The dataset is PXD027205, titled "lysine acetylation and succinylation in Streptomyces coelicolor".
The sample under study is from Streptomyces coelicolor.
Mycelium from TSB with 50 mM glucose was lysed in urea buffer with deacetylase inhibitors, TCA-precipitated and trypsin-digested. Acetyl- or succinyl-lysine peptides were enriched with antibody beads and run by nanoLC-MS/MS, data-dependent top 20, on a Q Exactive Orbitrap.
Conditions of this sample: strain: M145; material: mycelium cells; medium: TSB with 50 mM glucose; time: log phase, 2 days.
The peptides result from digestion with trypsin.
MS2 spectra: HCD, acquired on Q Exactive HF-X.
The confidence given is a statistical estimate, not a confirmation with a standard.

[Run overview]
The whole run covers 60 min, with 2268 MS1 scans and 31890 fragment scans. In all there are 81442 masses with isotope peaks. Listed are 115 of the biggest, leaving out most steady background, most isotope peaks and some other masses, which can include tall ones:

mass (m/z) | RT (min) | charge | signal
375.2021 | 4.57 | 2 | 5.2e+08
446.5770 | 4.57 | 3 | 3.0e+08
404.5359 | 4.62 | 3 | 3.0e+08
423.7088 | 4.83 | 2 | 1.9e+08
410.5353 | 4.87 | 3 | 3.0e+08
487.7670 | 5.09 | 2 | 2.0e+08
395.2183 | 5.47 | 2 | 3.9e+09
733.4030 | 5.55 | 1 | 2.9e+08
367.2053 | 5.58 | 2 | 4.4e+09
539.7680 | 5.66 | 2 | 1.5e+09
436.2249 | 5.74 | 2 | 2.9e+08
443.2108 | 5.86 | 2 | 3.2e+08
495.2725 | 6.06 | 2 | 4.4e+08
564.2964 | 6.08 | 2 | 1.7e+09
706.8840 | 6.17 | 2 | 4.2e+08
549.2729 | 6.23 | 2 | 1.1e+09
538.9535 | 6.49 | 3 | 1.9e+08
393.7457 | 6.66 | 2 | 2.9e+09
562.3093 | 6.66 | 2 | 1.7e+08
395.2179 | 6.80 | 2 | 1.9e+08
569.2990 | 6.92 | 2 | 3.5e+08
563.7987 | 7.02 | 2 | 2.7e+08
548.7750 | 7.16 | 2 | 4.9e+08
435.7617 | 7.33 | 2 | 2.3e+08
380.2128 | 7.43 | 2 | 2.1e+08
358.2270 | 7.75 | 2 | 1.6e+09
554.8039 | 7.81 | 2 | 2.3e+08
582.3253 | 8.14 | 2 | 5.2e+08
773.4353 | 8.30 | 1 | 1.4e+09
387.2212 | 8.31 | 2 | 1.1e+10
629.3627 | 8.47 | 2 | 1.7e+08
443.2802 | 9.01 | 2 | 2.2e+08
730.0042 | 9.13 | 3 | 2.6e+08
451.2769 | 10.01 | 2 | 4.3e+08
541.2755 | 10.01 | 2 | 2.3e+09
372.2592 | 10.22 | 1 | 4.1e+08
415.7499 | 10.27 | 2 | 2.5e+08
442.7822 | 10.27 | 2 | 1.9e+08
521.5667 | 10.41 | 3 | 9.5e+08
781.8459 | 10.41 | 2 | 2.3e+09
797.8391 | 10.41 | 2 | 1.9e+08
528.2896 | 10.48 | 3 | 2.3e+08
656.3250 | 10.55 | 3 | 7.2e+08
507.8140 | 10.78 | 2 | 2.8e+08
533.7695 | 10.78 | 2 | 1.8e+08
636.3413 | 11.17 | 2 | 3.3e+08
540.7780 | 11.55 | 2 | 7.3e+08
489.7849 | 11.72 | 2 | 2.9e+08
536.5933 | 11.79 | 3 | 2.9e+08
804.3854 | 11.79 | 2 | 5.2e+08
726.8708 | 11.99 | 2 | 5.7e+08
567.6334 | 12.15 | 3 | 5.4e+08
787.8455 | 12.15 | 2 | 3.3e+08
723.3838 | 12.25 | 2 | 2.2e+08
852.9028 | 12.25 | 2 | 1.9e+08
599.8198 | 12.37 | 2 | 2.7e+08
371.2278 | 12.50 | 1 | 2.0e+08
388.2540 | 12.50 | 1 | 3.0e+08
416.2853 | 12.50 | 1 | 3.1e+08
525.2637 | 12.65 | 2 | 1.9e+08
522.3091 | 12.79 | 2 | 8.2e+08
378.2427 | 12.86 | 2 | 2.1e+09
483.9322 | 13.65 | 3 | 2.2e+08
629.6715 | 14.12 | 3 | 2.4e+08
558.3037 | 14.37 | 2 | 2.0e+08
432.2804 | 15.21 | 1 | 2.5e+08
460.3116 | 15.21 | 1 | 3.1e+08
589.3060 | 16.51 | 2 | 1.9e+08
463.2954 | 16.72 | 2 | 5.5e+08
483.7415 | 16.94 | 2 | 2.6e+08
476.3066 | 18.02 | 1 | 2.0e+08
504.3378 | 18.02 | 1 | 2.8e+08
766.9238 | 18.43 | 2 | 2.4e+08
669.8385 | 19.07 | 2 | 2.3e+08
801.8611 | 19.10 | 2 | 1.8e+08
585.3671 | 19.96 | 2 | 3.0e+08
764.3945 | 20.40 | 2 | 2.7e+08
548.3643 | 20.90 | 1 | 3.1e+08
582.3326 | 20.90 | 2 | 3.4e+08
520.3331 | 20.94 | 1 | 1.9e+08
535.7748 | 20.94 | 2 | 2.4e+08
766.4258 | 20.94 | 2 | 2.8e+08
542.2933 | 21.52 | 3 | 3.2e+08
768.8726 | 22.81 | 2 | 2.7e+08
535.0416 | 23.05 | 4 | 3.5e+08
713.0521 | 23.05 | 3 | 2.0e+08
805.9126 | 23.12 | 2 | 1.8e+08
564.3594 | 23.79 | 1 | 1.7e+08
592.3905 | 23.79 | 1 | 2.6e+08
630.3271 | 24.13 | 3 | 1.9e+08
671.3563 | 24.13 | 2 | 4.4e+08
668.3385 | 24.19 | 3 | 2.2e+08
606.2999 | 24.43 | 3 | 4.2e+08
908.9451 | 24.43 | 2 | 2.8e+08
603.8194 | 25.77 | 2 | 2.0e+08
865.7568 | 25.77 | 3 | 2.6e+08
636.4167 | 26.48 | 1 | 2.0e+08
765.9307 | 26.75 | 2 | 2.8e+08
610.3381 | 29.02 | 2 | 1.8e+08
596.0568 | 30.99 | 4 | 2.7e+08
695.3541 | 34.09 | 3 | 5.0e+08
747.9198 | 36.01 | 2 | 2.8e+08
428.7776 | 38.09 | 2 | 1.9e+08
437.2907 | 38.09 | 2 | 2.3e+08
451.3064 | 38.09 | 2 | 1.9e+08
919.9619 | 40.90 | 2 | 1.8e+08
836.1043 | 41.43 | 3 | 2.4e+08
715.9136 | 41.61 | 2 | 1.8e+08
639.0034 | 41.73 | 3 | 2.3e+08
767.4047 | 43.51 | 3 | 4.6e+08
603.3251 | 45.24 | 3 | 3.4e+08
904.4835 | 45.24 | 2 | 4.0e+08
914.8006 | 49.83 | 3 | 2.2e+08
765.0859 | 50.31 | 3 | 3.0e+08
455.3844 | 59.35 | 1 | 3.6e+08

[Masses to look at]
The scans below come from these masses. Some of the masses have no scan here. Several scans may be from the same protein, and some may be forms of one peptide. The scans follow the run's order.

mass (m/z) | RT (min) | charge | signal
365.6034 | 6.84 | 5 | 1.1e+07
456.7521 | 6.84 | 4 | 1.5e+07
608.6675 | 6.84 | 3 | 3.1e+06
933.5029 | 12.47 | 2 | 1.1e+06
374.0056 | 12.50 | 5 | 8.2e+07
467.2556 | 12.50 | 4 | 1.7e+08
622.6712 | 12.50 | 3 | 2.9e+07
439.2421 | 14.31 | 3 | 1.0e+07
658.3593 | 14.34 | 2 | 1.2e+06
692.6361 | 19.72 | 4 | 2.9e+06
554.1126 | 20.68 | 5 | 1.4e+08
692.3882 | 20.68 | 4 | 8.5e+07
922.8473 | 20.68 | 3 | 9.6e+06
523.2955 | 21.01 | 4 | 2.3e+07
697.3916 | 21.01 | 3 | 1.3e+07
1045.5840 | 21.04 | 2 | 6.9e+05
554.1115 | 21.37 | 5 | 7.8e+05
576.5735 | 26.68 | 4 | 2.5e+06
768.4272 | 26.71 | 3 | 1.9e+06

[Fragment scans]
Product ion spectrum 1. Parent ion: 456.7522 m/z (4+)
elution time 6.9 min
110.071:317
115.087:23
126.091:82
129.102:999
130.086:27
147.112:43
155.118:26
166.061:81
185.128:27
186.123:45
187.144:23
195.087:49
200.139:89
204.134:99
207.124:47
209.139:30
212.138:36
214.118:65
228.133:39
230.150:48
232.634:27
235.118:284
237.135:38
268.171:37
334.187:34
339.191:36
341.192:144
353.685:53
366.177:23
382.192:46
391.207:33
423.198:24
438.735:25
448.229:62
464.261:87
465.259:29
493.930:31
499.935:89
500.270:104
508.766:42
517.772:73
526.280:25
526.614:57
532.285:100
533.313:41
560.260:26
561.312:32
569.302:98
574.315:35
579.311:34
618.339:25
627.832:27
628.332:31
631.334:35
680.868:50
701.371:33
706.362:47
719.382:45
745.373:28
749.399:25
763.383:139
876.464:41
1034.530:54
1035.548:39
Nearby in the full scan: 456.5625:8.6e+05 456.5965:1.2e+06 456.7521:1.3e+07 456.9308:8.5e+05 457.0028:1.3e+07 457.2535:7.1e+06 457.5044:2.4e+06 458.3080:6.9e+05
First choice: TKPHVNIGTIGHIDHGK 0.99
Matched peaks:
ion	m/z
imm. H	110.071
y1-H2O	129.102
y1-NH3	130.086
y1	147.112
y2-H2O	186.123
internal-GH	195.087
internal-NI-CO	200.139
y2	204.134
internal-PH-CO	207.124
internal-HV-CO	209.139
b2-H2O	212.138
internal-VN	214.118
internal-NI	228.133
b2	230.150
b4^2+	232.634
internal-PH	235.118
internal-HV	237.135
internal-PHV	334.187
b6^2+	339.191
y3	341.192
y6^2+	353.685
internal-HID	366.177
y7^2+	382.192
internal-GHID	423.198
y8^2+	438.735
internal-PHVN	448.229
b4	464.261
y14^3+	499.935
y14^3+ M+1	500.270
y10-H2O^2+	508.766
y10^2+	517.772
y15^3+	532.285
internal-PHVNI	561.312
y5	569.302
y11^2+	574.315
internal-PHVNIG	618.339
y12^2+	631.334
y13^2+	680.868
y6	706.362
y7-H2O	745.373
y14^2+	749.399
y7	763.383
y8	876.464
y10	1034.530

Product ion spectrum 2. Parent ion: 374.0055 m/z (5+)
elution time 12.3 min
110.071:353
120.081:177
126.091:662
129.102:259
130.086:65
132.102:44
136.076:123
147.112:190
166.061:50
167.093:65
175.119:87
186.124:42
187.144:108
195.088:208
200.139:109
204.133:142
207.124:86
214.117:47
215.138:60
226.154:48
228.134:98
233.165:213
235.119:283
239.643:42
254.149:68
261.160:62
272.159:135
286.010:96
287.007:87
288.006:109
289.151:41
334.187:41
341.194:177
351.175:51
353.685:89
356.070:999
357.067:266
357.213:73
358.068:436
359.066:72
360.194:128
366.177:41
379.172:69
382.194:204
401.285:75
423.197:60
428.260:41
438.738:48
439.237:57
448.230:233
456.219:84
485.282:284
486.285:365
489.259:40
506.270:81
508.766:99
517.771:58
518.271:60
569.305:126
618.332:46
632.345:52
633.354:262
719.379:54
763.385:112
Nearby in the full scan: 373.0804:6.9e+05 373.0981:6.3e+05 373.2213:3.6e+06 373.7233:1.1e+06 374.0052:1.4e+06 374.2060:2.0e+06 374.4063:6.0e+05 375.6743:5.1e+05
Compared with scan 1, this peptide measures about 42.01 Da heavier. The peaks in common include that scan's y2, y3, y5, y6^2+, y7, y7^2+, y8^2+ and y10^2+. Moved by the same mass, divided by the ion's charge: that scan's b2 to 272.159, b4 to 506.270, b6^2+ to 360.194.
First choice: TK[Acetyl]PHVNIGTIGHIDHGK 0.99
Matched peaks:
ion	m/z
imm. H	110.071
imm. K(ac)-NH3	126.091
y1-H2O	129.102
y1-NH3	130.086
y1	147.112
y2-H2O	186.124
y2	204.133
b2-H2O	254.149
b2	272.159
internal-PHV	334.187
y3	341.194
internal-HVN	351.175
y6^2+	353.685
b6^2+	360.194
internal-HID	366.177
y7^2+	382.194
internal-GHID	423.197
y8^2+	438.738
internal-PHVN	448.230
y4	456.219
y9^2+	489.259
b4	506.270
y10-H2O^2+	508.766
y10^2+	517.771
y10^2+ M+1	518.271
y5	569.305
internal-PHVNIG	618.332
b6	719.379
y7	763.385

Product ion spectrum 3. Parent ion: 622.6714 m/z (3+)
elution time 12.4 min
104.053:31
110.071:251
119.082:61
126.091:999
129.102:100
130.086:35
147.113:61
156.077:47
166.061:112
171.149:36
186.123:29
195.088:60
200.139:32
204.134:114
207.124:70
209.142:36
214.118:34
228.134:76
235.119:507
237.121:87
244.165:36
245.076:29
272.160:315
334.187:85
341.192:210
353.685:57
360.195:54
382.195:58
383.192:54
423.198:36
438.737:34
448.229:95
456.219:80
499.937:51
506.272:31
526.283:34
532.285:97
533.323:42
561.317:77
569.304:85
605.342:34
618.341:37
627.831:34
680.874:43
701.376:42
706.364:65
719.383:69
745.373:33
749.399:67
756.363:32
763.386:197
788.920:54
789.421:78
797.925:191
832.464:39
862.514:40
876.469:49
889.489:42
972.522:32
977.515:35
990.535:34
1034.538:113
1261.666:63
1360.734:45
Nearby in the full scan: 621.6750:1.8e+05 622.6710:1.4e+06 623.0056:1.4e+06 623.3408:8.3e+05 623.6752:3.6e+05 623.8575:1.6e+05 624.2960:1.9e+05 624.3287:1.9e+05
Same neutral mass as scan 2, at another charge and at about the same time. Shared peaks include scan 2's y2, y3, y4, y5, y6^2+, y7, y7^2+ and y8^2+.
First choice: TK[Acetyl]PHVNIGTIGHIDHGK 0.99
Matched peaks:
ion	m/z
imm. H	110.071
imm. K(ac)-NH3	126.091
y1-H2O	129.102
y1-NH3	130.086
y1	147.113
y2-H2O	186.123
internal-GH	195.088
internal-NI-CO	200.139
y2	204.134
internal-PH-CO	207.124
internal-VN	214.118
internal-NI	228.134
internal-PH	235.119
a2	244.165
b2	272.160
internal-PHV	334.187
y3	341.192
y6^2+	353.685
b6^2+	360.195
y7^2+	382.195
internal-GHID	423.198
y8^2+	438.737
internal-PHVN	448.229
y4	456.219
y14^3+	499.937
b4	506.272
y15^3+	532.285
internal-PHVNI	561.317
y5	569.304
b5	605.342
y13^2+	680.874
b6-H2O	701.376
y6	706.364
b6	719.383
y7-H2O	745.373
y14^2+	749.399
y7	763.386
y15-H2O^2+	788.920
y15-H2O^2+ M+1	789.421
y15^2+	797.925
b7	832.464
y8	876.469
b8	889.489
b9-H2O	972.522
y9	977.515
b9	990.535
y10	1034.538
y12	1261.666
y13	1360.734

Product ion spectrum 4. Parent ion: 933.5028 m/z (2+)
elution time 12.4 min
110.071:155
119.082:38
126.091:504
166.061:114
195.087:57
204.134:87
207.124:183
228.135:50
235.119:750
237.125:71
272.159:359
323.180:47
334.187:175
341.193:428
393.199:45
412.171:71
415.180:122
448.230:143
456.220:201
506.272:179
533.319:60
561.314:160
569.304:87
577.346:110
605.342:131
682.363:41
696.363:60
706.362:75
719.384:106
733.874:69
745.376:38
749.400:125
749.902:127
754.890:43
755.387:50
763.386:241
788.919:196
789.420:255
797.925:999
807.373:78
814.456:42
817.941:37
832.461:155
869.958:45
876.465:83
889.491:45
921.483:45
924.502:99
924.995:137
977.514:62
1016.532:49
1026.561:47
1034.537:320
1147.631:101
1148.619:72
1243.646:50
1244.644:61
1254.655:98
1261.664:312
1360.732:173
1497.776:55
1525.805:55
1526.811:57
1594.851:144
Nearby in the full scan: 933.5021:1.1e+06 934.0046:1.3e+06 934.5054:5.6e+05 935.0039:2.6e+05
Same neutral mass as scan 2, at another charge and at about the same time. Shared peaks include that scan's b2, b4, b6, y2, y3, y4, y5 and y7.
First choice: TK[Acetyl]PHVNIGTIGHIDHGK 0.98
Matched peaks:
ion	m/z
imm. H	110.071
imm. K(ac)-NH3	126.091
internal-GH	195.087
y2	204.134
internal-PH-CO	207.124
internal-NI	228.135
internal-PH	235.119
b2	272.159
y3-H2O	323.180
internal-PHV	334.187
y3	341.193
internal-PHVN	448.230
y4	456.220
b4	506.272
internal-PHVNI	561.314
y5	569.304
a5	577.346
b5	605.342
y6	706.362
b6	719.384
y7-H2O	745.376
y14^2+	749.400
y14^2+ M+1	749.902
b14-NH3^2+	754.890
b14-NH3^2+ M+1	755.387
y7	763.386
y15-H2O^2+	788.919
y15-NH3^2+	789.420
y15^2+	797.925
b7-H2O	814.456
b7	832.461
y8	876.465
b8	889.491
precursor-H2O^2+	924.502
precursor-NH3^2+	924.995
y9	977.514
y10-H2O	1016.532
y10	1034.537
y11	1147.631
y12-H2O	1243.646
y12-NH3	1244.644
y12	1261.664
y13	1360.732
b14	1525.805
b14 M+1	1526.811
y15	1594.851

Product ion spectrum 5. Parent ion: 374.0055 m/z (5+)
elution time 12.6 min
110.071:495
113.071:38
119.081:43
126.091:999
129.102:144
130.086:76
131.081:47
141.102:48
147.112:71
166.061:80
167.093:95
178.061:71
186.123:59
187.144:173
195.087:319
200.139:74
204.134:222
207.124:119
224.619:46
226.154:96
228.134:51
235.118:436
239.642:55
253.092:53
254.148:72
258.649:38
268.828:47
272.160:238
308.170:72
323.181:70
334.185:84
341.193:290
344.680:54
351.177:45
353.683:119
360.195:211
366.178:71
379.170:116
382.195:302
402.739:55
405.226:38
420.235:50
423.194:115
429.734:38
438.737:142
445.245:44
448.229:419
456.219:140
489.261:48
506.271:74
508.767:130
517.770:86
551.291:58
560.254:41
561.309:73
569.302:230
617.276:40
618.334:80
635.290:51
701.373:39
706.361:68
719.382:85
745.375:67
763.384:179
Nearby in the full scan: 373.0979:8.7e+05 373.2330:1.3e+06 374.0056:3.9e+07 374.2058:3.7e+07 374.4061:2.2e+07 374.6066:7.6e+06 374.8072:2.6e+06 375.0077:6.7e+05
The same precursor as scan 2 and at about the same time. The peaks in common include scan 2's y4, y5, y6^2+, y7, y7^2+, y8^2+, y9^2+ and y10^2+.
First choice: TK[Acetyl]PHVNIGTIGHIDHGK 0.99
Matched peaks:
ion	m/z
imm. H	110.071
imm. K(ac)-NH3	126.091
y1-H2O	129.102
y1-NH3	130.086
y1	147.112
internal-GH-CO	167.093
y2-H2O	186.123
internal-GH	195.087
internal-NI-CO	200.139
y2	204.134
internal-PH-CO	207.124
internal-NI	228.134
internal-PH	235.118
internal-DH	253.092
b2-H2O	254.148
b2	272.160
internal-IGH	308.170
y3-H2O	323.181
internal-PHV	334.185
y3	341.193
y6-H2O^2+	344.680
internal-HVN	351.177
y6^2+	353.683
b6^2+	360.195
internal-HID	366.178
y7^2+	382.195
internal-K[Acetyl]PH	405.226
internal-GHID	423.194
y8-H2O^2+	429.734
y8^2+	438.737
b8^2+	445.245
internal-PHVN	448.229
y4	456.219
y9^2+	489.261
b4	506.271
y10-H2O^2+	508.767
y10^2+	517.770
y5-H2O	551.291
internal-PHVNI	561.309
y5	569.302
internal-PHVNIG	618.334
b6-H2O	701.373
y6	706.361
b6	719.382
y7-H2O	745.375
y7	763.384

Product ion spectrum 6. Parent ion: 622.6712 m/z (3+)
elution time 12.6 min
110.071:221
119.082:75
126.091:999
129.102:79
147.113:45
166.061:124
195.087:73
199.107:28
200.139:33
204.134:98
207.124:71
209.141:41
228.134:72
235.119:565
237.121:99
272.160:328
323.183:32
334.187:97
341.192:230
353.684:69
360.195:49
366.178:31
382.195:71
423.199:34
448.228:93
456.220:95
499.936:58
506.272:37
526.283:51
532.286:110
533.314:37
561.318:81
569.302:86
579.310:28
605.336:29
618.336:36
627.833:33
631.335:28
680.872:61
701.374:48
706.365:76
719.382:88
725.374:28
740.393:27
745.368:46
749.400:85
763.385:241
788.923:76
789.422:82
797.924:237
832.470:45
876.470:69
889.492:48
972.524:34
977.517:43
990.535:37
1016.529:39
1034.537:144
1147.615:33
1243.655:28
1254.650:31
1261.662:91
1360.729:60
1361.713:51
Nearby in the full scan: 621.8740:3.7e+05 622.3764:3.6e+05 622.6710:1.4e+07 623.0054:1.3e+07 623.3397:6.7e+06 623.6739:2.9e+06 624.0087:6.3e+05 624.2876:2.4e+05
Same precursor as scan 3 and at about the same time. The peaks in common include scan 3's y10, y12, y13, y13^2+, y14^2+, y14^3+, y15^2+ and y15^3+.
First choice: TK[Acetyl]PHVNIGTIGHIDHGK 0.99
Matched peaks:
ion	m/z
imm. H	110.071
imm. K(ac)-NH3	126.091
y1-H2O	129.102
y1	147.113
internal-GH	195.087
internal-NI-CO	200.139
y2	204.134
internal-PH-CO	207.124
internal-NI	228.134
internal-PH	235.119
b2	272.160
y3-H2O	323.183
internal-PHV	334.187
y3	341.192
y6^2+	353.684
b6^2+	360.195
internal-HID	366.178
y7^2+	382.195
internal-GHID	423.199
internal-PHVN	448.228
y4	456.220
y14^3+	499.936
b4	506.272
y15^3+	532.286
y5	569.302
b5	605.336
internal-PHVNIG	618.336
y12^2+	631.335
y13^2+	680.872
b6-H2O	701.374
y6	706.365
b6	719.382
y14-H2O^2+	740.393
y7-H2O	745.368
y14^2+	749.400
y7	763.385
y15-H2O^2+	788.923
y15-H2O^2+ M+1	789.422
y15^2+	797.924
b7	832.470
y8	876.470
b8	889.492
b9-H2O	972.524
y9	977.517
b9	990.535
y10-H2O	1016.529
y10	1034.537
y11	1147.615
y12-H2O	1243.655
y12	1261.662
y13	1360.729

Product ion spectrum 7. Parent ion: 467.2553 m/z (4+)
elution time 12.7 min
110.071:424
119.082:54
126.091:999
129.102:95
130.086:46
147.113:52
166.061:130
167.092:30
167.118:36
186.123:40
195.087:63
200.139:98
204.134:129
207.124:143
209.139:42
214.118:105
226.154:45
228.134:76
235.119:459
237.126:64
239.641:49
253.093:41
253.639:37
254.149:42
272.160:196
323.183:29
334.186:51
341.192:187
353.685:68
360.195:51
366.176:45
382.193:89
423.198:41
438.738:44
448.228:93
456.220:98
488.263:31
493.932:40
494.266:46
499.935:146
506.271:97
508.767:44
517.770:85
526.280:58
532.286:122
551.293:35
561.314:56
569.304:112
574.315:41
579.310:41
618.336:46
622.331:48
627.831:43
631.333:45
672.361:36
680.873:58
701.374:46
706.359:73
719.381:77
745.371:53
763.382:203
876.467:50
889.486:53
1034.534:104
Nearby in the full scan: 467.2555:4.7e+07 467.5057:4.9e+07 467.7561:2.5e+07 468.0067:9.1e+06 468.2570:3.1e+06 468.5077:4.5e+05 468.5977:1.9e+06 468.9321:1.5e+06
The same neutral mass as scan 3, at another charge and at about the same time. Shared peaks include that scan's y7, y7^2+, y8, y8^2+, y10, y13^2+, y14^3+ and y15^3+.
First choice: TK[Acetyl]PHVNIGTIGHIDHGK 0.99
Matched peaks:
ion	m/z
imm. H	110.071
imm. K(ac)-NH3	126.091
y1-H2O	129.102
y1-NH3	130.086
y1	147.113
internal-GH-CO	167.092
y2-H2O	186.123
internal-GH	195.087
internal-NI-CO	200.139
y2	204.134
internal-PH-CO	207.124
internal-VN	214.118
internal-NI	228.134
internal-PH	235.119
internal-DH	253.093
b4^2+	253.639
b2-H2O	254.149
b2	272.160
y3-H2O	323.183
internal-PHV	334.186
y3	341.192
y6^2+	353.685
b6^2+	360.195
internal-HID	366.176
y7^2+	382.193
internal-GHID	423.198
y8^2+	438.738
internal-PHVN	448.228
y4	456.220
b4-H2O	488.263
y14^3+	499.935
b4	506.271
y10-H2O^2+	508.767
y10^2+	517.770
y15^3+	532.286
y5-H2O	551.293
internal-PHVNI	561.314
y5	569.304
y11^2+	574.315
internal-PHVNIG	618.336
y12-H2O^2+	622.331
y12^2+	631.333
y13-NH3^2+	672.361
y13^2+	680.873
b6-H2O	701.374
y6	706.359
b6	719.381
y7-H2O	745.371
y7	763.382
y8	876.467
b8	889.486
y10	1034.534

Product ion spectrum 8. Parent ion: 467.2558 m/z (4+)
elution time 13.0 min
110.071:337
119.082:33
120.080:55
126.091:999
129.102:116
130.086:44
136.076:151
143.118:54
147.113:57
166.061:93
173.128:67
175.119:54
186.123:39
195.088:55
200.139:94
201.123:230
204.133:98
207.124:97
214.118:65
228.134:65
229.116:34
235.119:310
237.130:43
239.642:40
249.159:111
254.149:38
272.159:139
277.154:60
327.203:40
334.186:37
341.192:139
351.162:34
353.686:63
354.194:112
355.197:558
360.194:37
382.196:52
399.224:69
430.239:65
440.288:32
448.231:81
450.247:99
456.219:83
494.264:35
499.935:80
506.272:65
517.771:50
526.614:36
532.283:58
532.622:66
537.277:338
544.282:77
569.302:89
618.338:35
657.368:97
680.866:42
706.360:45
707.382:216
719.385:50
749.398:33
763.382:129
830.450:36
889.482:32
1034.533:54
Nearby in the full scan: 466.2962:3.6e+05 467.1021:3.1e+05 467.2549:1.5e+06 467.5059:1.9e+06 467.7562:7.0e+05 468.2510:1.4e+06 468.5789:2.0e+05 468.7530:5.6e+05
The same neutral mass as scan 3, in a different charge state. The peaks in common include that scan's y6^2+, y7, y7^2+, y10, y13^2+, y14^2+, y14^3+ and y15^3+.
First choice: TK[Acetyl]PHVNIGTIGHIDHGK 0.99
Matched peaks:
ion	m/z
imm. H	110.071
imm. K(ac)-NH3	126.091
y1-H2O	129.102
y1-NH3	130.086
imm. K(ac)	143.118
y1	147.113
y2-H2O	186.123
y2	204.133
b2-H2O	254.149
b2	272.159
internal-VNI	327.203
internal-PHV	334.186
y3	341.192
y6^2+	353.686
b6^2+	360.194
y7^2+	382.196
internal-PHVN	448.231
y4	456.219
y14^3+	499.935
b4	506.272
y10^2+	517.771
y15^3+	532.283
y15^3+ M+1	532.622
y5	569.302
internal-PHVNIG	618.338
y13^2+	680.866
y6	706.360
b6	719.385
y14^2+	749.398
y7	763.382
b8	889.482
y10	1034.533

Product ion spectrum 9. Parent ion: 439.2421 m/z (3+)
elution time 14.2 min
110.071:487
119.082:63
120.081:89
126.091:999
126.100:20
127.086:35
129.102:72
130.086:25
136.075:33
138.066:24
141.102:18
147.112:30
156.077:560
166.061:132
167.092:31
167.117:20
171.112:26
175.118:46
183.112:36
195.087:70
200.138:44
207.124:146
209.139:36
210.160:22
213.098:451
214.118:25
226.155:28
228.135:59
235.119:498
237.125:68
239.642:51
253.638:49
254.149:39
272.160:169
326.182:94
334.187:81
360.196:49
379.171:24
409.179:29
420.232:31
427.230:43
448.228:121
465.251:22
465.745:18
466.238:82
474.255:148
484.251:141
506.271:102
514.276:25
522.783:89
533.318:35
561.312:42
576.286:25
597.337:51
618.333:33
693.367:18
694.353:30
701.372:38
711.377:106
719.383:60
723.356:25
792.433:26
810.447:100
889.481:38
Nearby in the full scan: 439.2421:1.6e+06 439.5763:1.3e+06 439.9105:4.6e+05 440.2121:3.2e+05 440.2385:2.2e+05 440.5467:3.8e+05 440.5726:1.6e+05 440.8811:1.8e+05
Relative to scan 4, this peptide measures about 550.29 Da lighter. Recurring here: that scan's b2, b4, b6 and b8. Shifted by that mass: that scan's y6 to 156.077 (y1 here), y7 to 213.098 (y2 here), y8 to 326.182 (y3 here), y9 to 427.230 (y4 here), y10 to 484.251 (y5 here).
First choice: TK[Acetyl]PHVNIGTIGH 0.99
Matched peaks:
ion	m/z
imm. H	110.071
imm. K(ac)-NH3	126.091
y1-H2O	138.066
y1	156.077
internal-IG	171.112
y2-H2O	195.087
internal-NI-CO	200.138
internal-PH-CO	207.124
y2	213.098
y4^2+	214.118
internal-NI	228.135
internal-PH	235.119
b4^2+	253.638
b2-H2O	254.149
b2	272.160
y3	326.182
internal-PHV	334.187
b6^2+	360.196
y4	427.230
internal-PHVN	448.228
y9-H2O^2+	465.251
y9-NH3^2+	465.745
y5-H2O	466.238
y9^2+	474.255
y5	484.251
b4	506.271
y10^2+	522.783
internal-PHVNI	561.312
y6	597.337
internal-PHVNIG	618.333
y7-H2O	693.367
y7-NH3	694.353
b6-H2O	701.372
y7	711.377
b6	719.383
y8-H2O	792.433
y8	810.447
b8	889.481

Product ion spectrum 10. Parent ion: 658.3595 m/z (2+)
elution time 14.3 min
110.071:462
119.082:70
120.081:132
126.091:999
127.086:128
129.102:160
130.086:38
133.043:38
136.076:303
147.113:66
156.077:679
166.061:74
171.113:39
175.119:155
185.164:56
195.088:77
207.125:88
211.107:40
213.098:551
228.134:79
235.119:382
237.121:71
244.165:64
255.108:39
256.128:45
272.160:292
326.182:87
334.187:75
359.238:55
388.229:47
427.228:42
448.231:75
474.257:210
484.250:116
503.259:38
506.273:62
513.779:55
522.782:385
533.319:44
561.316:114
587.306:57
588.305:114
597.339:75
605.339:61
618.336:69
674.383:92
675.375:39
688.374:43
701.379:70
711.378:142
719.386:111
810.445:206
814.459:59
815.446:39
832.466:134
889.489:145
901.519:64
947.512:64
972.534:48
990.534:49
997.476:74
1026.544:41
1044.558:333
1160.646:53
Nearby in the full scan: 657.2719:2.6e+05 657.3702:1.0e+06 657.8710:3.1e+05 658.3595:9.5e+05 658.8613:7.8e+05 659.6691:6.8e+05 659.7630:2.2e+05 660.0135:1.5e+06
The same neutral mass as scan 9, at another charge and at about the same time. The peaks in common include scan 9's y3, y4, y5, y6, y7, y8, y9^2+ and y10^2+.
First choice: TK[Acetyl]PHVNIGTIGH 0.99
Matched peaks:
ion	m/z
imm. H	110.071
imm. K(ac)-NH3	126.091
y1	156.077
internal-IG	171.113
y2-H2O	195.088
internal-PH-CO	207.125
y2	213.098
internal-NI	228.134
internal-PH	235.119
a2	244.165
b2	272.160
y3	326.182
internal-PHV	334.187
y4	427.228
internal-PHVN	448.231
y9^2+	474.257
y5	484.250
b4	506.273
y10-H2O^2+	513.779
y10^2+	522.782
internal-PHVNI	561.316
y6	597.339
b5	605.339
internal-PHVNIG	618.336
b6-H2O	701.379
y7	711.378
b6	719.386
y8	810.445
b7-H2O	814.459
b7-NH3	815.446
b7	832.466
b8	889.489
y9	947.512
b9-H2O	972.534
b9	990.534
y10-H2O	1026.544
y10	1044.558
b11	1160.646

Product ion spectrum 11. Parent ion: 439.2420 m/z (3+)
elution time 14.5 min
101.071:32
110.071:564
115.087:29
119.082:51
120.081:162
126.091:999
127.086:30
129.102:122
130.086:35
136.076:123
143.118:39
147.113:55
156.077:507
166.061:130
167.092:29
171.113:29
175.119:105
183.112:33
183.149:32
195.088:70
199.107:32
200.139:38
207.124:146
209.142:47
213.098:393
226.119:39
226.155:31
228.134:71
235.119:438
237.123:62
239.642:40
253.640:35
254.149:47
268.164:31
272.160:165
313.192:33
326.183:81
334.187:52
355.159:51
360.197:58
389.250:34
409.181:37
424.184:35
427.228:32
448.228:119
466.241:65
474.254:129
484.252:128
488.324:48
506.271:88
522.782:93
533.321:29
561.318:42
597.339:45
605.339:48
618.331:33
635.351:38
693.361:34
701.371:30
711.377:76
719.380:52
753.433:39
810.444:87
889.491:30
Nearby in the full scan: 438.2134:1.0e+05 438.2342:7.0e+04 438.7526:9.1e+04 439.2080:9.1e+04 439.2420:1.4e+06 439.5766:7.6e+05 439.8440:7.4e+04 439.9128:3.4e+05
The same neutral mass as scan 10, in a different charge state and at about the same time. The peaks in common include that scan's y3, y4, y5, y6, y7, y8, y9^2+ and y10^2+.
First choice: TK[Acetyl]PHVNIGTIGH 0.99
Matched peaks:
ion	m/z
imm. H	110.071
imm. K(ac)-NH3	126.091
imm. K(ac)	143.118
y1	156.077
internal-IG	171.113
y2-H2O	195.088
internal-NI-CO	200.139
internal-PH-CO	207.124
y2	213.098
internal-NI	228.134
internal-PH	235.119
b4^2+	253.640
b2-H2O	254.149
internal-K[Acetyl]P	268.164
b2	272.160
y3	326.183
internal-PHV	334.187
b6^2+	360.197
y4	427.228
internal-PHVN	448.228
y5-H2O	466.241
y9^2+	474.254
y5	484.252
b4	506.271
y10^2+	522.782
y6	597.339
b5	605.339
internal-PHVNIG	618.331
y7-H2O	693.361
b6-H2O	701.371
y7	711.377
b6	719.380
y8	810.444
b8	889.491

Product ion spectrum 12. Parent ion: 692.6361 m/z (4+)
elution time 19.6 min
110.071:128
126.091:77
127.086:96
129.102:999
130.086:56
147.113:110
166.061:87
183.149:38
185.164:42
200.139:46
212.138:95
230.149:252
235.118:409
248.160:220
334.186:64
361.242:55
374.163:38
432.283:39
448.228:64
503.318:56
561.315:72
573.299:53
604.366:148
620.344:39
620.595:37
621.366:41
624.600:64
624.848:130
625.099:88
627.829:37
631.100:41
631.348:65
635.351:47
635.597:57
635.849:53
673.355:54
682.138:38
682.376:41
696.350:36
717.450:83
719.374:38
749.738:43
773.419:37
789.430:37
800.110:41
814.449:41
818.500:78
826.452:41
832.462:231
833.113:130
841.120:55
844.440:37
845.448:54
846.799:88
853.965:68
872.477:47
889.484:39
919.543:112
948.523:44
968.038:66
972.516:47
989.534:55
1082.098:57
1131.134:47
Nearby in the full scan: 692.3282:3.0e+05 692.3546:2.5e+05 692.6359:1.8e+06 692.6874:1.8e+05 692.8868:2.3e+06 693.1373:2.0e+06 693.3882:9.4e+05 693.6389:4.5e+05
First choice: TKPHVNIGTIGHIDHGK[Carbamyl]TTLTAAITK 0.25; alternatively TK[Carbamyl]PHVNIGTIGHIDHGKTTLTAAITK 0.15; alternatively something unlisted 0.60
Matched peaks (top candidate):
ion	m/z
imm. H	110.071
y1-H2O	129.102
y1-NH3	130.086
y1	147.113
b2-H2O	212.138
b2	230.149
y2	248.160
internal-PHV	334.186
y3	361.242
y4	432.283
internal-PHVN	448.228
y5	503.318
internal-PHVNI	561.315
y6	604.366
y24^4+	635.351
y24^4+ M+1	635.597
y24^4+ M+2	635.849
y7	717.450
b7-NH3	773.419
y23^3+	814.449
y8	818.500
y16-NH3^2+	845.448
y24^3+	846.799
y16^2+	853.965
y25^3+	889.484
y9	919.543
b9	948.523
y19^2+	989.534

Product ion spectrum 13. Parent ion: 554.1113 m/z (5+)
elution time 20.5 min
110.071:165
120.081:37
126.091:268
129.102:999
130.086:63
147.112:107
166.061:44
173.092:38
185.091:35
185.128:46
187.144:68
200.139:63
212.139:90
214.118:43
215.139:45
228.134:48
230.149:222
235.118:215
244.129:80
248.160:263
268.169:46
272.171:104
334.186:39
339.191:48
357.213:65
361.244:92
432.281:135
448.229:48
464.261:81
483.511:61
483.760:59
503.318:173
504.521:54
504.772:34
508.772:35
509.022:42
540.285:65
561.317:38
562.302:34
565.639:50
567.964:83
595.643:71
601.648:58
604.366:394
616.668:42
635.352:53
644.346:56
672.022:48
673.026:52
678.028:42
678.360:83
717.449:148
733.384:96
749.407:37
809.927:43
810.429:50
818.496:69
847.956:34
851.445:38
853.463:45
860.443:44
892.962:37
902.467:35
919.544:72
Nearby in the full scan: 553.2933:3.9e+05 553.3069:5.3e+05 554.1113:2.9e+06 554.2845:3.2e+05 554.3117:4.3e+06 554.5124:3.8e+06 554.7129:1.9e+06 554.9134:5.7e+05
Against scan 1, this peptide measures about 942.54 Da heavier. Recurring here: that scan's b2, b4, b6^2+ and y1. Shifted by that mass, divided by the ion's charge: scan 1's y7^2+ to 853.463 (y16^2+ here).
First choice: TKPHVNIGTIGHIDHGK[Acetyl]TTLTAAITK 0.99
Matched peaks:
ion	m/z
imm. H	110.071
imm. K(ac)-NH3	126.091
y1-H2O	129.102
y1-NH3	130.086
y1	147.112
b2-H2O	212.139
b2	230.149
internal-TAA	244.129
y2	248.160
internal-PHV	334.186
b6^2+	339.191
internal-LTAA	357.213
y3	361.244
y4	432.281
internal-PHVN	448.229
b4	464.261
y5	503.318
internal-PHVNI	561.317
y6	604.366
b17^3+	616.668
y7	717.449
y8	818.496
y16^2+	853.463
y9	919.544

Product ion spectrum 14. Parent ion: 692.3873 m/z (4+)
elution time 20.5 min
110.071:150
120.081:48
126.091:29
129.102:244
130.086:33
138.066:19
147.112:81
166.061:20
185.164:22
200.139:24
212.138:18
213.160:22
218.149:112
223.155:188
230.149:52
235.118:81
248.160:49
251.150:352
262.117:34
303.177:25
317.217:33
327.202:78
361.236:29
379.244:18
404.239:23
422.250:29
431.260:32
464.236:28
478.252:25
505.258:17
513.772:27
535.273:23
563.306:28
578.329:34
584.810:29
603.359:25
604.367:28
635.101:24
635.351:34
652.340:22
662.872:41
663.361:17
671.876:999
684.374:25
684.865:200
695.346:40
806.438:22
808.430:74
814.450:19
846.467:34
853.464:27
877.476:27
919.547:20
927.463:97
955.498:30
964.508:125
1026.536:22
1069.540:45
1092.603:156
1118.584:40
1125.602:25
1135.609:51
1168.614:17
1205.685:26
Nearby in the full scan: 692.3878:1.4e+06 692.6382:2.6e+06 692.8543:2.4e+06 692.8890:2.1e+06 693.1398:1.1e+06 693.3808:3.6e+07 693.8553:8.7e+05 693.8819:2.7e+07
The same neutral mass as scan 13, in a different charge state and at about the same time. The peaks in common include that scan's b2, y1, y2, y6, y9 and y16^2+.
First choice: TKPHVNIGTIGHIDHGK[Acetyl]TTLTAAITK 0.90
Matched peaks:
ion	m/z
imm. H	110.071
imm. K(ac)-NH3	126.091
y1-H2O	129.102
y1-NH3	130.086
y1	147.112
b2-H2O	212.138
b2	230.149
y2	248.160
b3	327.202
y6	604.367
y24^4+	635.101
y24^4+ M+1	635.351
y24^3+	846.467
y16^2+	853.464
y9	919.547

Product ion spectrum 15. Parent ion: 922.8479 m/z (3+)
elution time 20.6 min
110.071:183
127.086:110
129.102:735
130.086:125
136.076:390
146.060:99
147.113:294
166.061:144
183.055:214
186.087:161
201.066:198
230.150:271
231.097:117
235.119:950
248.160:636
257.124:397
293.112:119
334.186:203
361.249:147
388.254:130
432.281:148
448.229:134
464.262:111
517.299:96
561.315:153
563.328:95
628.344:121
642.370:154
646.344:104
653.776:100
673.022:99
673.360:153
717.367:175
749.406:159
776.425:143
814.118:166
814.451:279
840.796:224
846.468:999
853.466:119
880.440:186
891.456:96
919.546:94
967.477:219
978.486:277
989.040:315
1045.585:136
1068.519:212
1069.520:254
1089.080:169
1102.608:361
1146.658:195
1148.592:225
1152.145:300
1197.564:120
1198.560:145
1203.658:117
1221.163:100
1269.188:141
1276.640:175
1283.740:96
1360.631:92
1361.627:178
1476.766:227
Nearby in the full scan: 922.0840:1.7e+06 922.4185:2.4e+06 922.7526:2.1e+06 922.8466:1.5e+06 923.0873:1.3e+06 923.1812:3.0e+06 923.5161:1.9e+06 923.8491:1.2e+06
The same neutral mass as scan 13, at another charge and at about the same time. The peaks in common include scan 13's b2, b4, y1, y2, y3, y4, y9 and y16^2+.
First choice: TKPHVNIGTIGHIDHGK[Acetyl]TTLTAAITK 0.99
Matched peaks:
ion	m/z
imm. H	110.071
y1-H2O	129.102
y1-NH3	130.086
y1	147.113
b2	230.150
y2	248.160
internal-PHV	334.186
y3	361.249
y4	432.281
internal-PHVN	448.229
b4	464.262
internal-PHVNI	561.315
b5	563.328
b12^2+	628.344
y12^2+	642.370
y23^3+	814.118
y23^3+ M+1	814.451
y24^3+	846.468
y16^2+	853.466
y9	919.546
y19^2+	989.040
y20^2+	1045.585
y21^2+	1102.608
y11	1146.658
y22^2+	1152.145
b23^2+	1203.658
y24^2+	1269.188
y12	1283.740

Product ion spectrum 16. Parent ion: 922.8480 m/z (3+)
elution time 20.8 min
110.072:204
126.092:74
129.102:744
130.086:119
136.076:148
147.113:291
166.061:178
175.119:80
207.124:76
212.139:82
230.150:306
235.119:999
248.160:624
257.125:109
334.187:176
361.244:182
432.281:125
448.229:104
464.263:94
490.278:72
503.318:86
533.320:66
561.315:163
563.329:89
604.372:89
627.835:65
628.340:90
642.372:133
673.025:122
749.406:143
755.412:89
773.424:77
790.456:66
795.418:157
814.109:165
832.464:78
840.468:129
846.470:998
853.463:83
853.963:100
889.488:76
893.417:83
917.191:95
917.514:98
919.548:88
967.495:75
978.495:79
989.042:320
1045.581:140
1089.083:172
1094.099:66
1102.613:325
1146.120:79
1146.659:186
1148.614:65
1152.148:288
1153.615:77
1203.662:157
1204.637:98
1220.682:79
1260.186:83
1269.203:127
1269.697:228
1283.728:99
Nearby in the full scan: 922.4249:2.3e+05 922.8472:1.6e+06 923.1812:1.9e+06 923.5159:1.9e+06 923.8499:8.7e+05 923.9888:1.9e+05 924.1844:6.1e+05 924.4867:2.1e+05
The same precursor as scan 15 and at about the same time. Shared peaks include that scan's y16^2+, y19^2+, y20^2+, y21^2+, y22^2+, y23^3+, y24^2+ and y24^3+.
First choice: TKPHVNIGTIGHIDHGK[Acetyl]TTLTAAITK 0.99
Matched peaks:
ion	m/z
imm. H	110.072
imm. K(ac)-NH3	126.092
y1-H2O	129.102
y1-NH3	130.086
y1	147.113
internal-PH-CO	207.124
b2-H2O	212.139
b2	230.150
internal-PH	235.119
y2	248.160
internal-PHV	334.187
y3	361.244
y4	432.281
internal-PHVN	448.229
b4	464.263
y5	503.318
internal-PHVNI	561.315
b5	563.329
y6	604.372
b12^2+	628.340
y12^2+	642.372
b7-NH3	773.424
b7	790.456
y23^3+	814.109
y24^3+	846.470
y16^2+	853.463
y16^2+ M+1	853.963
y9	919.548
y19^2+	989.042
y20^2+	1045.581
y21-NH3^2+	1094.099
y21^2+	1102.613
y11	1146.659
y22^2+	1152.148
b23^2+	1203.662
y23^2+	1220.682
b24^2+	1260.186
y24^2+	1269.203
y24^2+ M+1	1269.697
y12	1283.728

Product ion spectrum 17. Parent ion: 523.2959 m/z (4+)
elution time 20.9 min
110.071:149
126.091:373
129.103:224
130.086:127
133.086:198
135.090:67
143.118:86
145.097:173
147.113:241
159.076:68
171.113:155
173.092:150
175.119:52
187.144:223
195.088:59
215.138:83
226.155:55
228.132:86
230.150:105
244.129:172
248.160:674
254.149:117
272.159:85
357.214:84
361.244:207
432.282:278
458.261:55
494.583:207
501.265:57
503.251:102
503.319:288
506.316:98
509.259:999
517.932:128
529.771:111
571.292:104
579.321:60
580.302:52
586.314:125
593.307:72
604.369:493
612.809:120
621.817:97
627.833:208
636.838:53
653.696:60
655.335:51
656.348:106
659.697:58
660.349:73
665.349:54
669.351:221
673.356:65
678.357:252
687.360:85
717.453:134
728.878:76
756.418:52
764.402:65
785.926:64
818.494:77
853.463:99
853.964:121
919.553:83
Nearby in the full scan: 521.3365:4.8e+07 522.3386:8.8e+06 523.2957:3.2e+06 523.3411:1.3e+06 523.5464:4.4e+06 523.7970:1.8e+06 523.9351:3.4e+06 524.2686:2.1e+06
Compared with scan 14, this peptide measures about 676.37 Da lighter. Recurring here: that scan's y1, y2, y6, y9 and y16^2+.
First choice: IGTIGHIDHGK[Acetyl]TTLTAAITK 0.99
Matched peaks:
ion	m/z
imm. H	110.071
imm. K(ac)-NH3	126.091
y1-H2O	129.103
y1-NH3	130.086
a2	143.118
internal-TA-CO	145.097
y1	147.113
internal-GT	159.076
b2	171.113
internal-TA	173.092
internal-TI-CO	187.144
internal-GH	195.088
internal-TI	215.138
internal-GK[Acetyl]	228.132
y2-H2O	230.150
internal-TAA	244.129
y2	248.160
b3-H2O	254.149
b3	272.159
internal-LTAA	357.214
y3	361.244
y4	432.282
b10^2+	501.265
y5	503.319
b6	579.321
b11^2+	586.314
y6	604.369
b12-H2O^2+	627.833
b12^2+	636.838
y19^3+	659.697
b13-H2O^2+	678.357
b13^2+	687.360
y7	717.453
y14^2+	756.418
y8	818.494
y16^2+	853.463
y16^2+ M+1	853.964
y9	919.553

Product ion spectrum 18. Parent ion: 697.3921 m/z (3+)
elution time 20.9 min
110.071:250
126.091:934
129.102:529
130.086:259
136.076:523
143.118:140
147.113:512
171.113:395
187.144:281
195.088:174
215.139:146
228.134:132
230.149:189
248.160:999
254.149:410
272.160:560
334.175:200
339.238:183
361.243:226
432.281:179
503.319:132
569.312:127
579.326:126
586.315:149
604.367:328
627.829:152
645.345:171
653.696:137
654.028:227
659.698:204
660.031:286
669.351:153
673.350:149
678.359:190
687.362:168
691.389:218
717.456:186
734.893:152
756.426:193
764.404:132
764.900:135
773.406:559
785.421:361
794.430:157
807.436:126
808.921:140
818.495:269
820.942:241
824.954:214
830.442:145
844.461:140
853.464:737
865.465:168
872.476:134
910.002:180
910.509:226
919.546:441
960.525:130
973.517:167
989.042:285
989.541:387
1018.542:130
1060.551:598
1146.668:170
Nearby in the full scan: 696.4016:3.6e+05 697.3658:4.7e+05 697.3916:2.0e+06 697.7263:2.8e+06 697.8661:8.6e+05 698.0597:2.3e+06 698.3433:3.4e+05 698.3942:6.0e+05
Same neutral mass as scan 17, at another charge and at about the same time. Shared peaks include that scan's y5, y6, y7, y8, y9, y14^2+, y16^2+ and y19^3+.
First choice: IGTIGHIDHGK[Acetyl]TTLTAAITK 0.99
Matched peaks:
ion	m/z
imm. H	110.071
imm. K(ac)-NH3	126.091
y1-H2O	129.102
y1-NH3	130.086
a2	143.118
y1	147.113
b2	171.113
internal-TI-CO	187.144
internal-GH	195.088
internal-TI	215.139
internal-GK[Acetyl]	228.134
y2-H2O	230.149
y2	248.160
b3-H2O	254.149
b3	272.160
y3	361.243
y4	432.281
y5	503.319
b6	579.326
b11^2+	586.315
y6	604.367
b12-H2O^2+	627.829
y19^3+	659.698
y19^3+ M+1	660.031
b13-H2O^2+	678.359
b13^2+	687.362
precursor-H2O^3+	691.389
y7	717.456
b14-H2O^2+	734.893
y14^2+	756.426
b15-H2O^2+	785.421
b15^2+	794.430
b8	807.436
y8	818.495
b16-H2O^2+	820.942
y15^2+	824.954
y16-H2O^2+	844.461
y16^2+	853.464
b17^2+	865.465
y17^2+	910.002
y17^2+ M+1	910.509
y9	919.546
y18^2+	960.525
y19^2+	989.042
y19^2+ M+1	989.541
y11	1146.668

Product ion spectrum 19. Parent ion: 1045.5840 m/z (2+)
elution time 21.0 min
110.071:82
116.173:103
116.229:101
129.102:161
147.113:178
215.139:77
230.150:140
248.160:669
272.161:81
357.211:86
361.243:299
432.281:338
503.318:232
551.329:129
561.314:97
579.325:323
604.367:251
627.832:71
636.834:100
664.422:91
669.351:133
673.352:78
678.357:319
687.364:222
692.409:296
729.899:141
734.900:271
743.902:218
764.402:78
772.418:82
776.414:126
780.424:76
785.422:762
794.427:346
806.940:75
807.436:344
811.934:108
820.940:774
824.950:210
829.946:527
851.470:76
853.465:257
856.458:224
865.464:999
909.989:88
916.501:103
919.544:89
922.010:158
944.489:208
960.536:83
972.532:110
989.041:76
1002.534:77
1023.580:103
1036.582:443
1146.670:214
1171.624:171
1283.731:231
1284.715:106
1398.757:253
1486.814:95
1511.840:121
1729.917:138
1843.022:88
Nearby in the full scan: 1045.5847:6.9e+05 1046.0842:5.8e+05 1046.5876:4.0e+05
The same neutral mass as scan 18, in a different charge state and at about the same time. Recurring here: scan 18's y5, y6, y9, y11, y15^2+, y16^2+, y18^2+ and y19^2+.
First choice: IGTIGHIDHGK[Acetyl]TTLTAAITK 0.99
Matched peaks:
ion	m/z
imm. H	110.071
y1-H2O	129.102
y1	147.113
internal-TI	215.139
y2-H2O	230.150
y2	248.160
b3	272.161
internal-LTAA	357.211
y3	361.243
y4	432.281
y5	503.318
a6	551.329
b6-H2O	561.314
b6	579.325
y6	604.367
b12-H2O^2+	627.832
b12^2+	636.834
b13-H2O^2+	678.357
b13^2+	687.364
b7	692.409
b14-H2O^2+	734.900
b14^2+	743.902
b15-H2O^2+	785.422
b15^2+	794.427
b8	807.436
b16-H2O^2+	820.940
y15^2+	824.950
b16^2+	829.946
y16^2+	853.465
b17-H2O^2+	856.458
b17^2+	865.464
a9	916.501
y9	919.544
b18^2+	922.010
b9	944.489
y18^2+	960.536
b19^2+	972.532
y19^2+	989.041
precursor-H2O^2+	1036.582
y11	1146.670
b11	1171.624
y12	1283.731
y13	1398.757
b14	1486.814
y14	1511.840
b17	1729.917
b18	1843.022

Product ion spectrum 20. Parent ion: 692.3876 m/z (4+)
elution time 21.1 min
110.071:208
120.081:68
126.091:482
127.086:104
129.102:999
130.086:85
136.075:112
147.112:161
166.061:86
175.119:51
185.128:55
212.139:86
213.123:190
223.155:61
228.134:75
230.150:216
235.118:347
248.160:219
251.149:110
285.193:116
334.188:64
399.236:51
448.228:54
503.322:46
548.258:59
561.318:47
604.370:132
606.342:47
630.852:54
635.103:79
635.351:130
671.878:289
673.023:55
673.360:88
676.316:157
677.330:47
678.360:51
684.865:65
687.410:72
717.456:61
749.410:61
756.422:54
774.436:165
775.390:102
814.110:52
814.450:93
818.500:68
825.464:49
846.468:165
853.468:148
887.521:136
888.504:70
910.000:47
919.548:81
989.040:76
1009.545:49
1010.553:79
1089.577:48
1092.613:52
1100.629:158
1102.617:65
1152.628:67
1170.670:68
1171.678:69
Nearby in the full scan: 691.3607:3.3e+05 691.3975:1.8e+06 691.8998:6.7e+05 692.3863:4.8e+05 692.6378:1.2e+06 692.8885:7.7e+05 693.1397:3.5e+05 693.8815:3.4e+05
Same neutral mass as scan 15, at another charge. Shared peaks include that scan's y1, y2, y9, y16^2+, y19^2+, y21^2+, y23^3+ and y24^3+.
First choice: TKPHVNIGTIGHIDHGK[Acetyl]TTLTAAITK 0.99
Matched peaks:
ion	m/z
imm. H	110.071
imm. K(ac)-NH3	126.091
y1-H2O	129.102
y1-NH3	130.086
y1	147.112
b2-H2O	212.139
b2-NH3	213.123
b2	230.150
y2	248.160
internal-PHV	334.188
internal-PHVN	448.228
y5	503.322
internal-PHVNI	561.318
y6	604.370
y24^4+	635.103
y24^4+ M+1	635.351
y7	717.456
y14^2+	756.422
y23^3+	814.110
y23^3+ M+1	814.450
y8	818.500
y24^3+	846.468
y16^2+	853.468
y17^2+	910.000
y9	919.548
y19^2+	989.040
b11-H2O	1100.629
y21^2+	1102.617

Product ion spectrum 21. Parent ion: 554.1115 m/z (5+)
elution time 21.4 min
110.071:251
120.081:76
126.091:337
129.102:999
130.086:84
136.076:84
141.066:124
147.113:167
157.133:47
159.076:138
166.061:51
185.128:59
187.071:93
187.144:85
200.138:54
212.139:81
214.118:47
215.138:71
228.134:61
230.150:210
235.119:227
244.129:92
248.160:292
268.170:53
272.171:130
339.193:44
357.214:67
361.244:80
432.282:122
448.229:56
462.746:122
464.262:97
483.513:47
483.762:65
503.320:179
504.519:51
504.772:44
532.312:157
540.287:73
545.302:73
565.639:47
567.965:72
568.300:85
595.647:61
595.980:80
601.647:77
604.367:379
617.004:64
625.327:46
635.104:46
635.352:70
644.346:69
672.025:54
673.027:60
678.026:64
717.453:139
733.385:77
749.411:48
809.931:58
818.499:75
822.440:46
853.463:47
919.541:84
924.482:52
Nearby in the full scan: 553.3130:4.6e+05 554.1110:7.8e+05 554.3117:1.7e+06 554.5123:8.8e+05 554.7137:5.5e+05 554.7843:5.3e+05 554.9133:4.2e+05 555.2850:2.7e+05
The same neutral mass as scan 20, at another charge and at about the same time. The peaks in common include scan 20's y1, y2, y5, y6, y7, y8, y9 and y16^2+.
First choice: TKPHVNIGTIGHIDHGK[Acetyl]TTLTAAITK 0.99
Matched peaks:
ion	m/z
imm. H	110.071
imm. K(ac)-NH3	126.091
y1-H2O	129.102
y1-NH3	130.086
y1	147.113
b2-H2O	212.139
b2	230.150
internal-TAA	244.129
y2	248.160
b6^2+	339.193
internal-LTAA	357.214
y3	361.244
y4	432.282
internal-PHVN	448.229
b4	464.262
y5	503.320
y6	604.367
y7	717.453
y8	818.499
y16^2+	853.463
y9	919.541

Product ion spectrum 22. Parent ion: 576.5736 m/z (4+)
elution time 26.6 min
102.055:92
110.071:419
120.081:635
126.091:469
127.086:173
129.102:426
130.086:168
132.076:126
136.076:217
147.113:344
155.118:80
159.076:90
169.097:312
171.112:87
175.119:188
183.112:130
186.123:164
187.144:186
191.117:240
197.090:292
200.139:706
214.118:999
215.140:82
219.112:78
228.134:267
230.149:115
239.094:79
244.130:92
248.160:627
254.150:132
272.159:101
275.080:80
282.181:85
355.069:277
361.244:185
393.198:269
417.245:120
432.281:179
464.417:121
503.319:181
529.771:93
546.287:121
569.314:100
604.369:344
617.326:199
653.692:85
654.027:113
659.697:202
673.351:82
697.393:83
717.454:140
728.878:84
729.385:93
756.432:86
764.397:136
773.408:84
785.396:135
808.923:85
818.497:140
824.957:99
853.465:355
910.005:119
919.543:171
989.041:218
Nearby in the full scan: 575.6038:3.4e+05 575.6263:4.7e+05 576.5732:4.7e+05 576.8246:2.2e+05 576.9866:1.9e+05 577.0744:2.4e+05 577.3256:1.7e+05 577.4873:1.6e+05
Relative to scan 17, the neutral mass is about 213.11 Da heavier. Shared peaks include that scan's y5, y6, y7, y8, y9, y14^2+, y16^2+ and y19^3+.
First choice: VNIGTIGHIDHGK[Acetyl]TTLTAAITK 0.99
Matched peaks:
ion	m/z
imm. H	110.071
imm. K(ac)-NH3	126.091
y1-H2O	129.102
y1-NH3	130.086
y1	147.113
internal-GT	159.076
internal-IG	171.112
a2	186.123
internal-TI-CO	187.144
b2-NH3	197.090
internal-NI-CO	200.139
b2	214.118
internal-TI	215.140
internal-NI	228.134
y2-H2O	230.149
internal-TAA	244.130
y2	248.160
internal-K[Acetyl]T-H2O	254.150
internal-K[Acetyl]T	272.159
y3	361.244
y4	432.281
y5	503.319
y16^3+	569.314
y6	604.369
y19^3+	659.697
y20^3+	697.393
y7	717.454
y14^2+	756.432
b15-NH3^2+	785.396
y8	818.497
y15^2+	824.957
y16^2+	853.465
y17^2+	910.005
y9	919.543
y19^2+	989.041

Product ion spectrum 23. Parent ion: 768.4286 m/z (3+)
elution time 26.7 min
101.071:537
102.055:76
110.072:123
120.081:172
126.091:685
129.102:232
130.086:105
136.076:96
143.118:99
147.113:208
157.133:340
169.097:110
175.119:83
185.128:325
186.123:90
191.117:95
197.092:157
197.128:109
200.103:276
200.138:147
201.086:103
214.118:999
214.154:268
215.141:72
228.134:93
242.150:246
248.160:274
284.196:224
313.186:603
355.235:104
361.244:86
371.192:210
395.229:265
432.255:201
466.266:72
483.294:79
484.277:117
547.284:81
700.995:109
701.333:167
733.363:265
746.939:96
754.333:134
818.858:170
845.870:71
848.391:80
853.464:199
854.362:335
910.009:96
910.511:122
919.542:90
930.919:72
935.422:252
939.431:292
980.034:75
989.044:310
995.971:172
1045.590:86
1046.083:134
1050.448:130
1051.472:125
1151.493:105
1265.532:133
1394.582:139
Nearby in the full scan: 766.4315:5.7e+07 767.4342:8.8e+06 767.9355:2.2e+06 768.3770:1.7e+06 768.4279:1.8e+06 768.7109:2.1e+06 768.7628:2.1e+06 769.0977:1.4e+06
The same neutral mass as scan 22, in a different charge state and at about the same time. Shared peaks include scan 22's b2, y1, y2, y3, y9, y16^2+, y17^2+ and y19^2+.
First choice: VNIGTIGHIDHGK[Acetyl]TTLTAAITK 0.90
Matched peaks:
ion	m/z
imm. H	110.072
imm. K(ac)-NH3	126.091
y1-H2O	129.102
y1-NH3	130.086
imm. K(ac)	143.118
y1	147.113
a2	186.123
b2-NH3	197.092
b2	214.118
y2	248.160
y3	361.244
y16^2+	853.464
y17^2+	910.009
y17^2+ M+1	910.511
y9	919.542
y19-H2O^2+	980.034
y19^2+	989.044
y20^2+	1045.590
y20^2+ M+1	1046.083

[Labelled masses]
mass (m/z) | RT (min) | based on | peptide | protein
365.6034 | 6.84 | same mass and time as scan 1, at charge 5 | TKPHVNIGTIGHIDHGK | tuf1
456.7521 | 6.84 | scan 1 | TKPHVNIGTIGHIDHGK | tuf1
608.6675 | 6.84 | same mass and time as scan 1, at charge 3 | TKPHVNIGTIGHIDHGK | tuf1
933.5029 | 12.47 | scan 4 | TK[Acetyl]PHVNIGTIGHIDHGK | tuf1
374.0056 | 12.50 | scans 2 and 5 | TK[Acetyl]PHVNIGTIGHIDHGK | tuf1
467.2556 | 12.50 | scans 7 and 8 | TK[Acetyl]PHVNIGTIGHIDHGK | tuf1
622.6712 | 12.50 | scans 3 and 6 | TK[Acetyl]PHVNIGTIGHIDHGK | tuf1
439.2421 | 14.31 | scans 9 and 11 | TK[Acetyl]PHVNIGTIGH | tuf1
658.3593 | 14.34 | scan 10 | TK[Acetyl]PHVNIGTIGH | tuf1
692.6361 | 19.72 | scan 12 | TKPHVNIGTIGHIDHGK[Carbamyl]TTLTAAITK (only a guess) | tuf1, if the peptide is right
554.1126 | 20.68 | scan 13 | TKPHVNIGTIGHIDHGK[Acetyl]TTLTAAITK | tuf1
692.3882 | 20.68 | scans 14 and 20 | TKPHVNIGTIGHIDHGK[Acetyl]TTLTAAITK | tuf1
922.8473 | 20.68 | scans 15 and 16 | TKPHVNIGTIGHIDHGK[Acetyl]TTLTAAITK | tuf1
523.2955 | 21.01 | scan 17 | IGTIGHIDHGK[Acetyl]TTLTAAITK | tuf1
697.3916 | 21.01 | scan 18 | IGTIGHIDHGK[Acetyl]TTLTAAITK | tuf1
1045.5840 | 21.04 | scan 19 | IGTIGHIDHGK[Acetyl]TTLTAAITK | tuf1
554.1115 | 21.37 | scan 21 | TKPHVNIGTIGHIDHGK[Acetyl]TTLTAAITK | tuf1
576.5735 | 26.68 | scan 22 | VNIGTIGHIDHGK[Acetyl]TTLTAAITK | tuf1
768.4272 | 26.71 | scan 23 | VNIGTIGHIDHGK[Acetyl]TTLTAAITK | tuf1

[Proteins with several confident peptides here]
- Scans 1, 2, 3, 4, 5, 6, 7, 8, 9, 10, 11, 13, 14, 15, 16, 17, 18, 19, 20, 21, 22 and 23: 5 peptides of Elongation factor Tu-1 (tuf1, P40174). These scans cover residues 9-34 of its 397 residues. Scan 12 may belong here too.